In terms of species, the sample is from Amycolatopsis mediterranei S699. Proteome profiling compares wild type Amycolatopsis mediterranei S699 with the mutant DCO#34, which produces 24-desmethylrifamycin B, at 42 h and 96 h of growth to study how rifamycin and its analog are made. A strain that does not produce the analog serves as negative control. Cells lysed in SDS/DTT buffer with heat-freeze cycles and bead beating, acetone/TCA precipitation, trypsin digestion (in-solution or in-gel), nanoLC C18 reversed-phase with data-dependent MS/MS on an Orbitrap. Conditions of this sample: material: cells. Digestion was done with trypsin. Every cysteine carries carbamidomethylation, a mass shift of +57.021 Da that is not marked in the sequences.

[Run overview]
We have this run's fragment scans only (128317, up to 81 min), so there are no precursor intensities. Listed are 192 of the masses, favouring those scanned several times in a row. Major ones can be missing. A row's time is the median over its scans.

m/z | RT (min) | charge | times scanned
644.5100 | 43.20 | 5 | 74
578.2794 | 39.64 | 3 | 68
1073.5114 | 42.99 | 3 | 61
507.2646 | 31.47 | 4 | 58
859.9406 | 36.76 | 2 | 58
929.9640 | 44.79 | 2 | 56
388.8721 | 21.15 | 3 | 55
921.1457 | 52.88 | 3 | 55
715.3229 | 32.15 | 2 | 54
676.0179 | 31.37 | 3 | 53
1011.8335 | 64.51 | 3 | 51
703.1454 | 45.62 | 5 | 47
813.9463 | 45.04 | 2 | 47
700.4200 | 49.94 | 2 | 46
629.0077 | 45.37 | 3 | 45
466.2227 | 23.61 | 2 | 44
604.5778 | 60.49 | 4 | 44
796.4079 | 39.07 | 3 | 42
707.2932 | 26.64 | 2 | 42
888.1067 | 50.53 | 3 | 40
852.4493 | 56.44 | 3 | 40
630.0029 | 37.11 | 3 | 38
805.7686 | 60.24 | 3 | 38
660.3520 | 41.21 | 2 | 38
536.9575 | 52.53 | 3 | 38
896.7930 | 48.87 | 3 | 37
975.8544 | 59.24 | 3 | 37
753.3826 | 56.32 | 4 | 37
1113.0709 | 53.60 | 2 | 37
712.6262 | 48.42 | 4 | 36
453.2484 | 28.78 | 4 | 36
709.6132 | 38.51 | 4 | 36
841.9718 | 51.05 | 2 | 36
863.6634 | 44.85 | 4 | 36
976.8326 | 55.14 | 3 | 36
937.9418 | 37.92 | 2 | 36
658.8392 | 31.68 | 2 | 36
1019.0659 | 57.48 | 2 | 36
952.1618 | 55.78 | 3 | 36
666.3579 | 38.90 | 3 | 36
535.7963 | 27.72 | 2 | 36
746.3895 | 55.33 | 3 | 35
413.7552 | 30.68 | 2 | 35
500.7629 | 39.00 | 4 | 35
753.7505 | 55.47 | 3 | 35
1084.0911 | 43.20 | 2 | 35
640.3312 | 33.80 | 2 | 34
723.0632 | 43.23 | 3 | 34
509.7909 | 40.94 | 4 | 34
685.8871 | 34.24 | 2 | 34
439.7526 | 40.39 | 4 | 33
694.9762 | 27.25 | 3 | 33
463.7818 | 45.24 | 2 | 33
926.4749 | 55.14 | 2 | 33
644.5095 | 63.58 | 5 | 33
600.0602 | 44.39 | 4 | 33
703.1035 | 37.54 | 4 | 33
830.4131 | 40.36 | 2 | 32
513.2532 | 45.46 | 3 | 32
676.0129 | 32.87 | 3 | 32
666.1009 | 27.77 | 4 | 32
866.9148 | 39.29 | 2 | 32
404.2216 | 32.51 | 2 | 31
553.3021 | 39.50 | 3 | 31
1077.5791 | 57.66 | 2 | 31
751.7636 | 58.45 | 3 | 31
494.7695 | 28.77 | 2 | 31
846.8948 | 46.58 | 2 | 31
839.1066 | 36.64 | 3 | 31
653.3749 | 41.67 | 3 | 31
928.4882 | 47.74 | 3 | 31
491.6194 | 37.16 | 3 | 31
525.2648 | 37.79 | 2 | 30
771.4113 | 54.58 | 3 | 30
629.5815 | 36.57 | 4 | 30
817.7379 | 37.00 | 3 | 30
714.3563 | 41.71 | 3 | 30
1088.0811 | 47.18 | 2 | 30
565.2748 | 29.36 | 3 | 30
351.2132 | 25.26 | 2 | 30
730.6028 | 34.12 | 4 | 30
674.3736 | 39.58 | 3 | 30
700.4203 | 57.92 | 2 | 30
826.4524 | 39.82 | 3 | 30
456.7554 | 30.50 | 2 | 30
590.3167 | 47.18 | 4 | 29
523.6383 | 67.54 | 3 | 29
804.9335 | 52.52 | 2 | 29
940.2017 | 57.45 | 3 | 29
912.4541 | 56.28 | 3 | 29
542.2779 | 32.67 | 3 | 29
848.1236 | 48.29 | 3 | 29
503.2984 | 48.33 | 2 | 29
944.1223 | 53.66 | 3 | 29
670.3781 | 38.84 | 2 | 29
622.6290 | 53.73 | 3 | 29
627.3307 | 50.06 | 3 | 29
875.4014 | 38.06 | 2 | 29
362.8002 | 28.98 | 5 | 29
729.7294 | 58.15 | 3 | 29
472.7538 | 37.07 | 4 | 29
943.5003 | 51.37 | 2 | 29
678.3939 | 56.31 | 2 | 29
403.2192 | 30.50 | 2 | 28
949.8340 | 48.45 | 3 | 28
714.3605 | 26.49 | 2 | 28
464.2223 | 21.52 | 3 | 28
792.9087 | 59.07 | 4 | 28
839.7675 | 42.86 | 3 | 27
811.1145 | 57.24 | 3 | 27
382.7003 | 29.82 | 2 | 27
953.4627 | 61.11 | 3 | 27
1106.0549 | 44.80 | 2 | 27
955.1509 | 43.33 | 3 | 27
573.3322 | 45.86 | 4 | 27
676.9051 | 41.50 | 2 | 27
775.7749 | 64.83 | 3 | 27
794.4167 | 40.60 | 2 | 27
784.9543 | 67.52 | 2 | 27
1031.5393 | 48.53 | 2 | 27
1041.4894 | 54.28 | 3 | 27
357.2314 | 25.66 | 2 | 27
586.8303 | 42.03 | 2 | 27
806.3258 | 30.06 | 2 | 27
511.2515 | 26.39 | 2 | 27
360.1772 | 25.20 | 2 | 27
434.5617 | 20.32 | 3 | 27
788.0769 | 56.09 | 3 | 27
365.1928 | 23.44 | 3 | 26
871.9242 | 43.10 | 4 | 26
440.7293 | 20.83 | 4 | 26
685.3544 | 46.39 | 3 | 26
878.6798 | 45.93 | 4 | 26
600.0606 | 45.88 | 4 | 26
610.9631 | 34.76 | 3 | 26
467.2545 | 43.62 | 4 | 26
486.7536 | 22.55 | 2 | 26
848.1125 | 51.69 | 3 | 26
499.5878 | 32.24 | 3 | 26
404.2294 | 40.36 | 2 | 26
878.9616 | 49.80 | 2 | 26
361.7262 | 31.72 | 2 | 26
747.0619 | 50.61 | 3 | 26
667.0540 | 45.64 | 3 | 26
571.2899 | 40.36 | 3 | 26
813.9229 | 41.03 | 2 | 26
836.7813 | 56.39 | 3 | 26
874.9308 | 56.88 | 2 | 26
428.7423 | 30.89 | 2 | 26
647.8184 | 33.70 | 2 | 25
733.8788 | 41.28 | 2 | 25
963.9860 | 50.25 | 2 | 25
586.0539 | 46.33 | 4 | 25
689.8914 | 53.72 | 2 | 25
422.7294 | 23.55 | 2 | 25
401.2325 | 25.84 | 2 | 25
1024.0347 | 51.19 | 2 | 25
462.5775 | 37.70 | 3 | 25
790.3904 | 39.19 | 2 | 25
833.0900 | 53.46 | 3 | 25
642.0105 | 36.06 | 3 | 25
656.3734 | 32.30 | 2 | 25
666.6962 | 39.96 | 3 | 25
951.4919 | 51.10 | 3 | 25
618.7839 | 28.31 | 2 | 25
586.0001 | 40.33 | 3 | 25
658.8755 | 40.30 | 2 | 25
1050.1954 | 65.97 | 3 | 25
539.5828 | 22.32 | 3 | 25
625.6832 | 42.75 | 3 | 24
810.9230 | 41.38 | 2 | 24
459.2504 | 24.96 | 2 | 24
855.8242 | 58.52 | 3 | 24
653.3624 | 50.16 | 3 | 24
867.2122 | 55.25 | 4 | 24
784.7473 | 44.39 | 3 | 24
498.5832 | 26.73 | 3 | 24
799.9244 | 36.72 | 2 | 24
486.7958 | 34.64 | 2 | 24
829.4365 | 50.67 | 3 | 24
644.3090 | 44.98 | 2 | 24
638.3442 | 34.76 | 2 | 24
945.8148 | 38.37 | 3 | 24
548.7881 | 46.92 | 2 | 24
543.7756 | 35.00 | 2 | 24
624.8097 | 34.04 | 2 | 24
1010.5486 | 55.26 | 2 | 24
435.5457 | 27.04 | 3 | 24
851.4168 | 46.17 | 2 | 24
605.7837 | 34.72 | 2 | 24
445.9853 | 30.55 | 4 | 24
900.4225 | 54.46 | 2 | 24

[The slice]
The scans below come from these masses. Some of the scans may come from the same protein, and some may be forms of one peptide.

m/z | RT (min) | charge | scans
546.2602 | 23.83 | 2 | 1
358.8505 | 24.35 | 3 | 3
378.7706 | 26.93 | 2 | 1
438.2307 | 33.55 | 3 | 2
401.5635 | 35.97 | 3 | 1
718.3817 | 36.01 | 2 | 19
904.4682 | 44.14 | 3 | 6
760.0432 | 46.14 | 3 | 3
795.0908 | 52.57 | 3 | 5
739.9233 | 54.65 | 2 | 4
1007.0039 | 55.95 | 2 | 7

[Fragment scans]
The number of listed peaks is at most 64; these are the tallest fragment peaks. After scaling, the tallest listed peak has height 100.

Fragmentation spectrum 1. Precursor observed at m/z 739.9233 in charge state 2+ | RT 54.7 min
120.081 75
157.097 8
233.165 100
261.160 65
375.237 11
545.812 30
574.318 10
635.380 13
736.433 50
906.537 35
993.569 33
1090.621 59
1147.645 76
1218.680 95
Best hit: FLAGPSGLTFLSLR (0.99)
Identified fragments: y3 375.237 | y5 635.380 | y6 736.433 | y8 906.537 | y9 993.569 | y10 1090.621 | y10^2 545.812 | y11 1147.645 | y11^2 574.318 | y12 1218.680 | b2 261.160 | a2 233.165 | F immonium 120.081

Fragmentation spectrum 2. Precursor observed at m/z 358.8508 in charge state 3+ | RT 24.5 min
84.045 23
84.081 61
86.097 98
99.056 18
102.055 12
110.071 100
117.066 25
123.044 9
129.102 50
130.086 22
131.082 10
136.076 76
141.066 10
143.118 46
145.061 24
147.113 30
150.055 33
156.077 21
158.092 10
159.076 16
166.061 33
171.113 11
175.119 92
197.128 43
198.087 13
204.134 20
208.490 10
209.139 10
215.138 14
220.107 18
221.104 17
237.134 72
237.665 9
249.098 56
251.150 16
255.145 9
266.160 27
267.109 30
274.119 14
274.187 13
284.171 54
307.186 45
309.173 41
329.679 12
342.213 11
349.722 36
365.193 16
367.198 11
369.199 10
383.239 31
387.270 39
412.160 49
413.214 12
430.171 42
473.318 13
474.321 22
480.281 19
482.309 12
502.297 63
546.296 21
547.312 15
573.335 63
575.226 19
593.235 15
Best hit: EHYYVVHK (0.99)
Identified fragments: y1 147.113 | y2 284.171 | y3 383.239 | y4 482.309 | b2 267.109 | b3 430.171 | b4 593.235 | y1-H2O 129.102 | y1-NH3 130.086 | y2-H2O 266.160 | b2-H2O 249.098 | b3-H2O 412.160 | b4-H2O 575.226 | a1 102.055 | E-H2O immonium 84.045 | K-NH3 immonium 84.081 | H immonium 110.071 | Y immonium 136.076

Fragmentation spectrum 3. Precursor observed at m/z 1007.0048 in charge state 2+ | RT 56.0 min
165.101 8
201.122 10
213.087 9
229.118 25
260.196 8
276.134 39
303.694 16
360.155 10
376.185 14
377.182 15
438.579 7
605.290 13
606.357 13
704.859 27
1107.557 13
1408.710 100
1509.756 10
Best hit: DLFQTPGFGDTIDFAQIK (0.90)
Identified fragments: y2 260.196 | y5 606.357 | y10 1107.557 | y13 1408.710 | y13^2 704.859 | y14 1509.756 | b2 229.118 | b3 376.185 | b5 605.290 | a2 201.122 | FQ internal 276.134 | FQT internal 377.182

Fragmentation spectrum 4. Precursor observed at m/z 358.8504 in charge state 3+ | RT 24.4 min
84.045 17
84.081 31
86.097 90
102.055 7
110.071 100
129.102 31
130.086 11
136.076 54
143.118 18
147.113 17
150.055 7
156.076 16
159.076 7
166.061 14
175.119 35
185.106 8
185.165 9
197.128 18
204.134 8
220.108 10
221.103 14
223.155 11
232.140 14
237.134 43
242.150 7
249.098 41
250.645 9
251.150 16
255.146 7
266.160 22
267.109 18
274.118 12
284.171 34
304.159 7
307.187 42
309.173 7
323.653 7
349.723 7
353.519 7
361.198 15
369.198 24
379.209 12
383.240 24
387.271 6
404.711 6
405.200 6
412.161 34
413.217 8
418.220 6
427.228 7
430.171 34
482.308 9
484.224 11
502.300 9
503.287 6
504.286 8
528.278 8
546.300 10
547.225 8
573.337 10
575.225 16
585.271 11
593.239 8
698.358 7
The same precursor as scan 2 and at about the same time. Recurring here: that scan's b2, b3, b4, y1, y2, y3 and y4.
Best hit: EHYYVVHK (0.99)
Identified fragments: y1 147.113 | y2 284.171 | y3 383.240 | y4 482.308 | b2 267.109 | b3 430.171 | b4 593.239 | y1-H2O 129.102 | y1-NH3 130.086 | y2-H2O 266.160 | b2-H2O 249.098 | b3-H2O 412.161 | b4-H2O 575.225 | a1 102.055 | E-H2O immonium 84.045 | K-NH3 immonium 84.081 | H immonium 110.071 | Y immonium 136.076
Likely also present: HLQLTDHGR (3+), giving y1 175.119 | y2 232.140 | b2 251.150 | y3 369.198 | b3 379.209 | y4 484.224 | y5 585.271 | y6 698.358

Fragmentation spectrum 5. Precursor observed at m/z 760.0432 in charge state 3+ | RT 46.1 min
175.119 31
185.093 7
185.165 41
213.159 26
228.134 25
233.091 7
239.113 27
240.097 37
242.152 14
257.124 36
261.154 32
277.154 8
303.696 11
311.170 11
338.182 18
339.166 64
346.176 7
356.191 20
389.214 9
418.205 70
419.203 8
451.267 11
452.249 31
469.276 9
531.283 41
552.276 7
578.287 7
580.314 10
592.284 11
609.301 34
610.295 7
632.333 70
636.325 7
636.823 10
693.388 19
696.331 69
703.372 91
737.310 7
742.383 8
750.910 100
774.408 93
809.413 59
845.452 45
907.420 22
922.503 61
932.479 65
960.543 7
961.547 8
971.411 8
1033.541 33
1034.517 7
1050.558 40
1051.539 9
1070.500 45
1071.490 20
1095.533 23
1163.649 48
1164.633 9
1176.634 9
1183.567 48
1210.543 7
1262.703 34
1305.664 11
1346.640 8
Best hit: VQDEAGHGLYLYSAAATLGADR (0.99)
Identified fragments: y1 175.119 | y4 418.205 | y5 531.283 | y6 632.333 | y7 703.372 | y8 774.408 | y9 845.452 | y10 932.479 | y11 1095.533 | b2 228.134 | b7 737.310 | b9 907.420 | b10 1070.500 | b11 1183.567 | b11^2 592.284 | b12 1346.640
Likely also present: QQVLQLLSGYQGGK (2+), giving b2 257.124 | y3 261.154 | b3 356.191 | y4 389.214 | b4 469.276 | y5 552.276 | y6 609.301 | y7 696.331 | y8 809.413 | y9 922.503 | y10 1050.558 | y12 1262.703

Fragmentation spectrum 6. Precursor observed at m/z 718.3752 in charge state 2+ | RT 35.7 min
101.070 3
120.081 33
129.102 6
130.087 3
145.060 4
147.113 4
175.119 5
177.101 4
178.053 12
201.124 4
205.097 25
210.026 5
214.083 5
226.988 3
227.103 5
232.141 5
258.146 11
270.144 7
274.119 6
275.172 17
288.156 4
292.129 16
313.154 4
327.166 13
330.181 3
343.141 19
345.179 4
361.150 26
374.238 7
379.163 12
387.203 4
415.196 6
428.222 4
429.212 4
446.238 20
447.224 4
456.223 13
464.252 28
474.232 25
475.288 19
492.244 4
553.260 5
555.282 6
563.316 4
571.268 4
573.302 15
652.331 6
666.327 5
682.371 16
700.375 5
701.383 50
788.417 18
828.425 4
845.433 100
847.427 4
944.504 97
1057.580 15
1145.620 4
Best hit: FGSSIVGSPETVQK (0.99)
Identified fragments: y1 147.113 | y2 275.172 | y3 374.238 | y4 475.288 | y6 701.383 | y7 788.417 | y8 845.433 | y9 944.504 | y10 1057.580 | b2 205.097 | b3 292.129 | b4 379.163 | b5 492.244 | y1-H2O 129.102 | y1-NH3 130.087 | y2-NH3 258.146 | b3-H2O 274.119 | b4-H2O 361.150 | b5-H2O 474.232 | b6-H2O 573.302 | a2 177.101 | a5 464.252 | GS internal 145.060 | SI internal 201.124 | PE internal 227.103 | SSI-H2O internal 270.144 | SSI internal 288.156 | GSSI internal 345.179 | PETVQ internal 555.282 | Q immonium 101.070 | F immonium 120.081

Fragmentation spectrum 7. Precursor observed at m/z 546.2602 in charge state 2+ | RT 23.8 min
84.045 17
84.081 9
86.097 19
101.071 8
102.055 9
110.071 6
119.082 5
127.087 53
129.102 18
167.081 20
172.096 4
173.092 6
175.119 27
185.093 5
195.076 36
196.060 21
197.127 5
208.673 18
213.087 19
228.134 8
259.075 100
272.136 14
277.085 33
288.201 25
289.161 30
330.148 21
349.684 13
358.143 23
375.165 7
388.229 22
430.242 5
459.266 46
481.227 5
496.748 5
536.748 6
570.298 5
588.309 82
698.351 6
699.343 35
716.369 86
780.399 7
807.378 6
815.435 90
Best hit: EM[Oxidation]VQEAVNR (0.99)
Identified fragments: y1 175.119 | y2 289.161 | y3 388.229 | y4 459.266 | y5 588.309 | y6 716.369 | y7 815.435 | b2 277.085 | y2-NH3 272.136 | y5-H2O 570.298 | y6-H2O 698.351 | y6-NH3 699.343 | y6-H2O^2 349.684 | b2-CH4SO 213.087 | b2-H2O 259.075 | b3-H2O 358.143 | a1 102.055 | VQ internal 228.134 | E-H2O immonium 84.045 | Q immonium 101.071

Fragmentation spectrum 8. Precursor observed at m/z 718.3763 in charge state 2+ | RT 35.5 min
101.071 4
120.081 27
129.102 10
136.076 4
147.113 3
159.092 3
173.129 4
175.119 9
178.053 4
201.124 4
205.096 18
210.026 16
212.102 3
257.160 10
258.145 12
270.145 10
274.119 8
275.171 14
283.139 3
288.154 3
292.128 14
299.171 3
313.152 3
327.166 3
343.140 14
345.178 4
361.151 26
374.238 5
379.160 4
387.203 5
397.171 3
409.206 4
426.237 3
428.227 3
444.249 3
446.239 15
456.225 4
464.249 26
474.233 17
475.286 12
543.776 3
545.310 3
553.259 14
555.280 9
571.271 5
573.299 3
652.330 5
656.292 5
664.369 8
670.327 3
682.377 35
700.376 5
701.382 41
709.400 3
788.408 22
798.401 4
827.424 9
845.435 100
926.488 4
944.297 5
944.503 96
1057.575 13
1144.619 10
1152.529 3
The same precursor as scan 6 and at about the same time. The peaks in common include that scan's y1, y2, y3, y4, y6, y7, y8 and y9.
Best hit: FGSSIVGSPETVQK (0.99)
Identified fragments: y1 147.113 | y2 275.171 | y3 374.238 | y4 475.286 | y6 701.382 | y7 788.408 | y8 845.435 | y9 944.503 | y11 1144.619 | b2 205.096 | b3 292.128 | b4 379.160 | y1-H2O 129.102 | y2-H2O 257.160 | y2-NH3 258.145 | y8-H2O 827.424 | y9-H2O 926.488 | b3-H2O 274.119 | b4-H2O 361.151 | b5-H2O 474.233 | b6-H2O 573.299 | SI-CO internal 173.129 | SI internal 201.124 | SSI-H2O internal 270.145 | SSI internal 288.154 | GSSI internal 345.178 | PETVQ internal 555.280 | Q immonium 101.071 | F immonium 120.081

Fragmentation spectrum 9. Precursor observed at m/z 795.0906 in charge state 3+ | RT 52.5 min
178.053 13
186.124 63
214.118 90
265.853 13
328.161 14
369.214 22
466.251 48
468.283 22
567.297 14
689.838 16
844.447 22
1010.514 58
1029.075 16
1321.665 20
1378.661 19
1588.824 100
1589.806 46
Best hit: NVNPTGIVPLGPDVSGWLTPHGR (0.90)
Identified fragments: y4 466.251 | y5 567.297 | y9 1010.514 | y12 1321.665 | y13^2 689.838 | y15 1588.824 | y16^2 844.447 | b2 214.118 | b3 328.161 | a2 186.124 | PTGI internal 369.214 | PTGIV internal 468.283

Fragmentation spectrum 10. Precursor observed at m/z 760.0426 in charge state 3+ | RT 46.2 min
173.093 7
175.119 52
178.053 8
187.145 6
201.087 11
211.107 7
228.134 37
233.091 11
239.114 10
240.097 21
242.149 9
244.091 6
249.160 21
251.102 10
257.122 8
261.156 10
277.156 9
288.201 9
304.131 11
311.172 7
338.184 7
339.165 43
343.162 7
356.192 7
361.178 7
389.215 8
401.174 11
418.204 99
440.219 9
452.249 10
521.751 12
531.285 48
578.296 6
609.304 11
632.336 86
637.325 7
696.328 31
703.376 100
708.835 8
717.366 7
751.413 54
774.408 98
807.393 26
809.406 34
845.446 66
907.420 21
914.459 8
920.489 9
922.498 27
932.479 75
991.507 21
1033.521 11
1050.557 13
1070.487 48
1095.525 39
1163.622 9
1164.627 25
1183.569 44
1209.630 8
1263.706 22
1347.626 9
Same precursor as scan 5 and at about the same time. Recurring here: that scan's y1, y4, y5, y6, y7, y8, y9 and y10.
Best hit: VQDEAGHGLYLYSAAATLGADR (0.99)
Identified fragments: y1 175.119 | y3 361.178 | y4 418.204 | y5 531.285 | y6 632.336 | y7 703.376 | y8 774.408 | y9 845.446 | y10 932.479 | b2 228.134 | b3 343.162 | b9 907.420 | b10 1070.487 | b11 1183.569 | y4-NH3 401.174 | y10-H2O 914.459 | b2-NH3 211.107 | AT internal 173.093 | EA internal 201.087 | YS-H2O internal 233.091 | LGA internal 242.149 | QD internal 244.091 | LY-CO internal 249.160 | YS internal 251.102 | LY internal 277.156 | YLY internal 440.219
Likely also present: QQVLQLLSGYQGGK (2+), giving b2 257.122 | y3 261.156 | b3 356.192 | y4 389.215 | y7 696.328 | y9 922.498 | y10 1050.557

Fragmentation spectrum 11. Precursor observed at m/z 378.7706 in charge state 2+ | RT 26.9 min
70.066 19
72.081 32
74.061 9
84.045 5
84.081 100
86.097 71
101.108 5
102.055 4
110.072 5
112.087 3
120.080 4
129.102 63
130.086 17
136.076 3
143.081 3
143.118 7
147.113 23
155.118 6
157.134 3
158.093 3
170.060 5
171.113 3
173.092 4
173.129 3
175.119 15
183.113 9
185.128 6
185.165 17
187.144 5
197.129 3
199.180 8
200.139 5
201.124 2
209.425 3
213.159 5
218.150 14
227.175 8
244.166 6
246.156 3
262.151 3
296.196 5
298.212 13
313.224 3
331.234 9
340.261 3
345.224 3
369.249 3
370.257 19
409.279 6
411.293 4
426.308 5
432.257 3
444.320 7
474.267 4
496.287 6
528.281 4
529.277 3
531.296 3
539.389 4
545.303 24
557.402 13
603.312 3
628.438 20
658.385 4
Best hit: KAILLAK (0.99)
Identified fragments: y1 147.113 | y2 218.150 | y3 331.234 | y4 444.320 | y5 557.402 | y6 628.438 | b2 200.139 | b3 313.224 | b4 426.308 | b5 539.389 | y1-H2O 129.102 | y1-NH3 130.086 | y2-NH3 201.124 | b2-NH3 183.113 | b3-NH3 296.196 | b4-NH3 409.279 | a1 101.108 | prec-NH3^2 370.257 | AIL internal 298.212 | ILL internal 340.261 | AILL internal 411.293 | K-NH3 immonium 84.081 | L/I immonium 86.097

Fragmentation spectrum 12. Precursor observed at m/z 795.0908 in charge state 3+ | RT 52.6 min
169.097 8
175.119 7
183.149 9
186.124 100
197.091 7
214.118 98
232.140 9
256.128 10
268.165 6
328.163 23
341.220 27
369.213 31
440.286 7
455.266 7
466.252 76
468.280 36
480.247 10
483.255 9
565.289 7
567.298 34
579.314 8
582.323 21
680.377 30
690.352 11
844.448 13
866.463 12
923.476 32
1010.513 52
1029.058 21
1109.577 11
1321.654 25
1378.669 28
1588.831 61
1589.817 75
Same precursor as scan 9 and at about the same time. The peaks in common include that scan's b2, b3, y4, y5, y9, y12, y15 and y16^2.
Best hit: NVNPTGIVPLGPDVSGWLTPHGR (0.99)
Identified fragments: y1 175.119 | y2 232.140 | y4 466.252 | y5 567.298 | y6 680.377 | y7 866.463 | y8 923.476 | y9 1010.513 | y10 1109.577 | y12 1321.654 | y13 1378.669 | y15 1588.831 | y16^2 844.448 | b2 214.118 | b3 328.163 | b2-NH3 197.091 | a2 186.124 | PTG internal 256.128 | PLG internal 268.165 | PTGI internal 369.213 | PTGIV internal 468.280 | PLGPD internal 480.247 | PLGPDV internal 579.314

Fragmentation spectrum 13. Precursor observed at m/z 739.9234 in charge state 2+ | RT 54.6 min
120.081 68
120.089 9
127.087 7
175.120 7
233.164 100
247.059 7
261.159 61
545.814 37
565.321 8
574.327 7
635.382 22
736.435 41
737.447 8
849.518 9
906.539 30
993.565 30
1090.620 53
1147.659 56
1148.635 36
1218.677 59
The same precursor as scan 1 and at about the same time. Recurring here: scan 1's y6, y8, y9, y10, y10^2, y11, y11^2 and y12.
Best hit: FLAGPSGLTFLSLR (0.99)
Identified fragments: y1 175.120 | y5 635.382 | y6 736.435 | y7 849.518 | y8 906.539 | y9 993.565 | y10 1090.620 | y10^2 545.814 | y11 1147.659 | y11^2 574.327 | y12 1218.677 | b2 261.159 | y11-H2O^2 565.321 | a2 233.164 | F immonium 120.081

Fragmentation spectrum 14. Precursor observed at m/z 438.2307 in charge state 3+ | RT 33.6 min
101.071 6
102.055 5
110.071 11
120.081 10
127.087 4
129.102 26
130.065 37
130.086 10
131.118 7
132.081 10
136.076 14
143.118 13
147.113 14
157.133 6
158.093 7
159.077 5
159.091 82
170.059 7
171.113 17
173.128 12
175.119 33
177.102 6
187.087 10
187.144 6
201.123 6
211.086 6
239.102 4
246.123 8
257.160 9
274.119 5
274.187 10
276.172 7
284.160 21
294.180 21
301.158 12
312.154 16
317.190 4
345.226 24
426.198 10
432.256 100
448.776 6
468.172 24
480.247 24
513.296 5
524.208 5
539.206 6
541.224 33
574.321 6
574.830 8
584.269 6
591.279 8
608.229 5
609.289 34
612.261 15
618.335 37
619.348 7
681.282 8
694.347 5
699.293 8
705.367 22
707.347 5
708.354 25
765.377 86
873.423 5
Best hit: no confident match

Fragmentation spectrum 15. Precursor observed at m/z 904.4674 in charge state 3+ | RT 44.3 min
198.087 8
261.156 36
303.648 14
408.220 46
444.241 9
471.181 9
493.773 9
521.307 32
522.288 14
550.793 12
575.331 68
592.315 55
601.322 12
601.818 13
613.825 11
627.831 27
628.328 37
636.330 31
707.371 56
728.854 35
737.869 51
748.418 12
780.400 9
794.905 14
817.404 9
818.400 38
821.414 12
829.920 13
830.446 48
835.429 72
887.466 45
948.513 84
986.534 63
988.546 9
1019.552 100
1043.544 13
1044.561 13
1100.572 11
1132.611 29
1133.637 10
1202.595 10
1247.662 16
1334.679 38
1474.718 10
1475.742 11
Best hit: unknown

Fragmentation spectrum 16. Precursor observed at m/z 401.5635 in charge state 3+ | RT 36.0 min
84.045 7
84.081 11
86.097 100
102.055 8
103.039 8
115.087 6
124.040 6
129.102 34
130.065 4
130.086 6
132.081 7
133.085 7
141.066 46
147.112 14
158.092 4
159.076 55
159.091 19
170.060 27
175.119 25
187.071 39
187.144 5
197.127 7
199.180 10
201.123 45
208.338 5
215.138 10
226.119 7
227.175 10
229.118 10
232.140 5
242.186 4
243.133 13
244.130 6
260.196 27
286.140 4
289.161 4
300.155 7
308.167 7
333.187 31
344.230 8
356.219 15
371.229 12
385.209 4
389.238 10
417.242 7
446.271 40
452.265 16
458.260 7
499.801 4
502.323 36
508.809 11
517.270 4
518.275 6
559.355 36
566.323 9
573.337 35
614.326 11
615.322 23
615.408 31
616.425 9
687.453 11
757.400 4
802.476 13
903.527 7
Best hit: ADLTDKLITGR (0.99)
Identified fragments: y1 175.119 | y2 232.140 | y3 333.187 | y4 446.271 | y5 559.355 | y6 687.453 | y6^2 344.230 | y7 802.476 | y8 903.527 | y8^2 452.265 | y9^2 508.809 | y10^2 566.323 | b2 187.071 | b3 300.155 | b7 757.400 | y1-NH3 158.092 | y9-H2O^2 499.801 | a2 159.076 | LT-CO internal 187.144 | LT-H2O internal 197.127 | LI-CO internal 199.180 | DL-CO internal 201.123 | LT internal 215.138 | LI internal 227.175 | DL internal 229.118 | KL internal 242.186 | DK internal 244.130 | LTDK internal 458.260 | K-NH3 immonium 84.081 | L/I immonium 86.097

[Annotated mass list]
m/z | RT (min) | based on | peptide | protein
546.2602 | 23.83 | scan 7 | EM[Oxidation]VQEAVNR | paaA
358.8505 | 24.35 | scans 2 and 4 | EHYYVVHK | Glutathione S-transferase (A0A9R0U9Q5)
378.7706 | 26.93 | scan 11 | KAILLAK | paaA
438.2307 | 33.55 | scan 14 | unknown | -
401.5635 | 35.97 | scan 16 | ADLTDKLITGR | paaA
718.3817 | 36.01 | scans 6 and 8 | FGSSIVGSPETVQK | FMN-linked alkanal monooxygenase (A0A9R0U747)
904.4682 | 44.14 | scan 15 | unknown | -
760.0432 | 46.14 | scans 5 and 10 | VQDEAGHGLYLYSAAATLGADR | paaA
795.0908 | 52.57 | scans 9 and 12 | NVNPTGIVPLGPDVSGWLTPHGR | Glutathione S-transferase (A0A9R0U9Q5)
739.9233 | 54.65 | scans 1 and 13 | FLAGPSGLTFLSLR | FMN-linked alkanal monooxygenase (A0A9R0U747)
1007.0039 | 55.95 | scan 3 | DLFQTPGFGDTIDFAQIK | Glutathione S-transferase (A0A9R0U9Q5)

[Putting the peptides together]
- Scans 1, 6, 8 and 13: 2 peptides of FMN-linked alkanal monooxygenase (RAM_09045, A0A9R0U747). These scans cover residues 230-243 and 273-286 of its 324 residues.
- Scans 2, 3, 4, 9 and 12: 3 peptides of Glutathione S-transferase (RAM_22090, A0A9R0U9Q5). These scans cover residues 253-301 of its 327 residues.
- Scans 5, 7, 10, 11 and 16: 4 peptides of Phenylacetate-CoA oxygenase subunit PaaA (paaA, A0A9R0U6X5). These scans cover residues 66-105 and 182-190 of its 310 residues.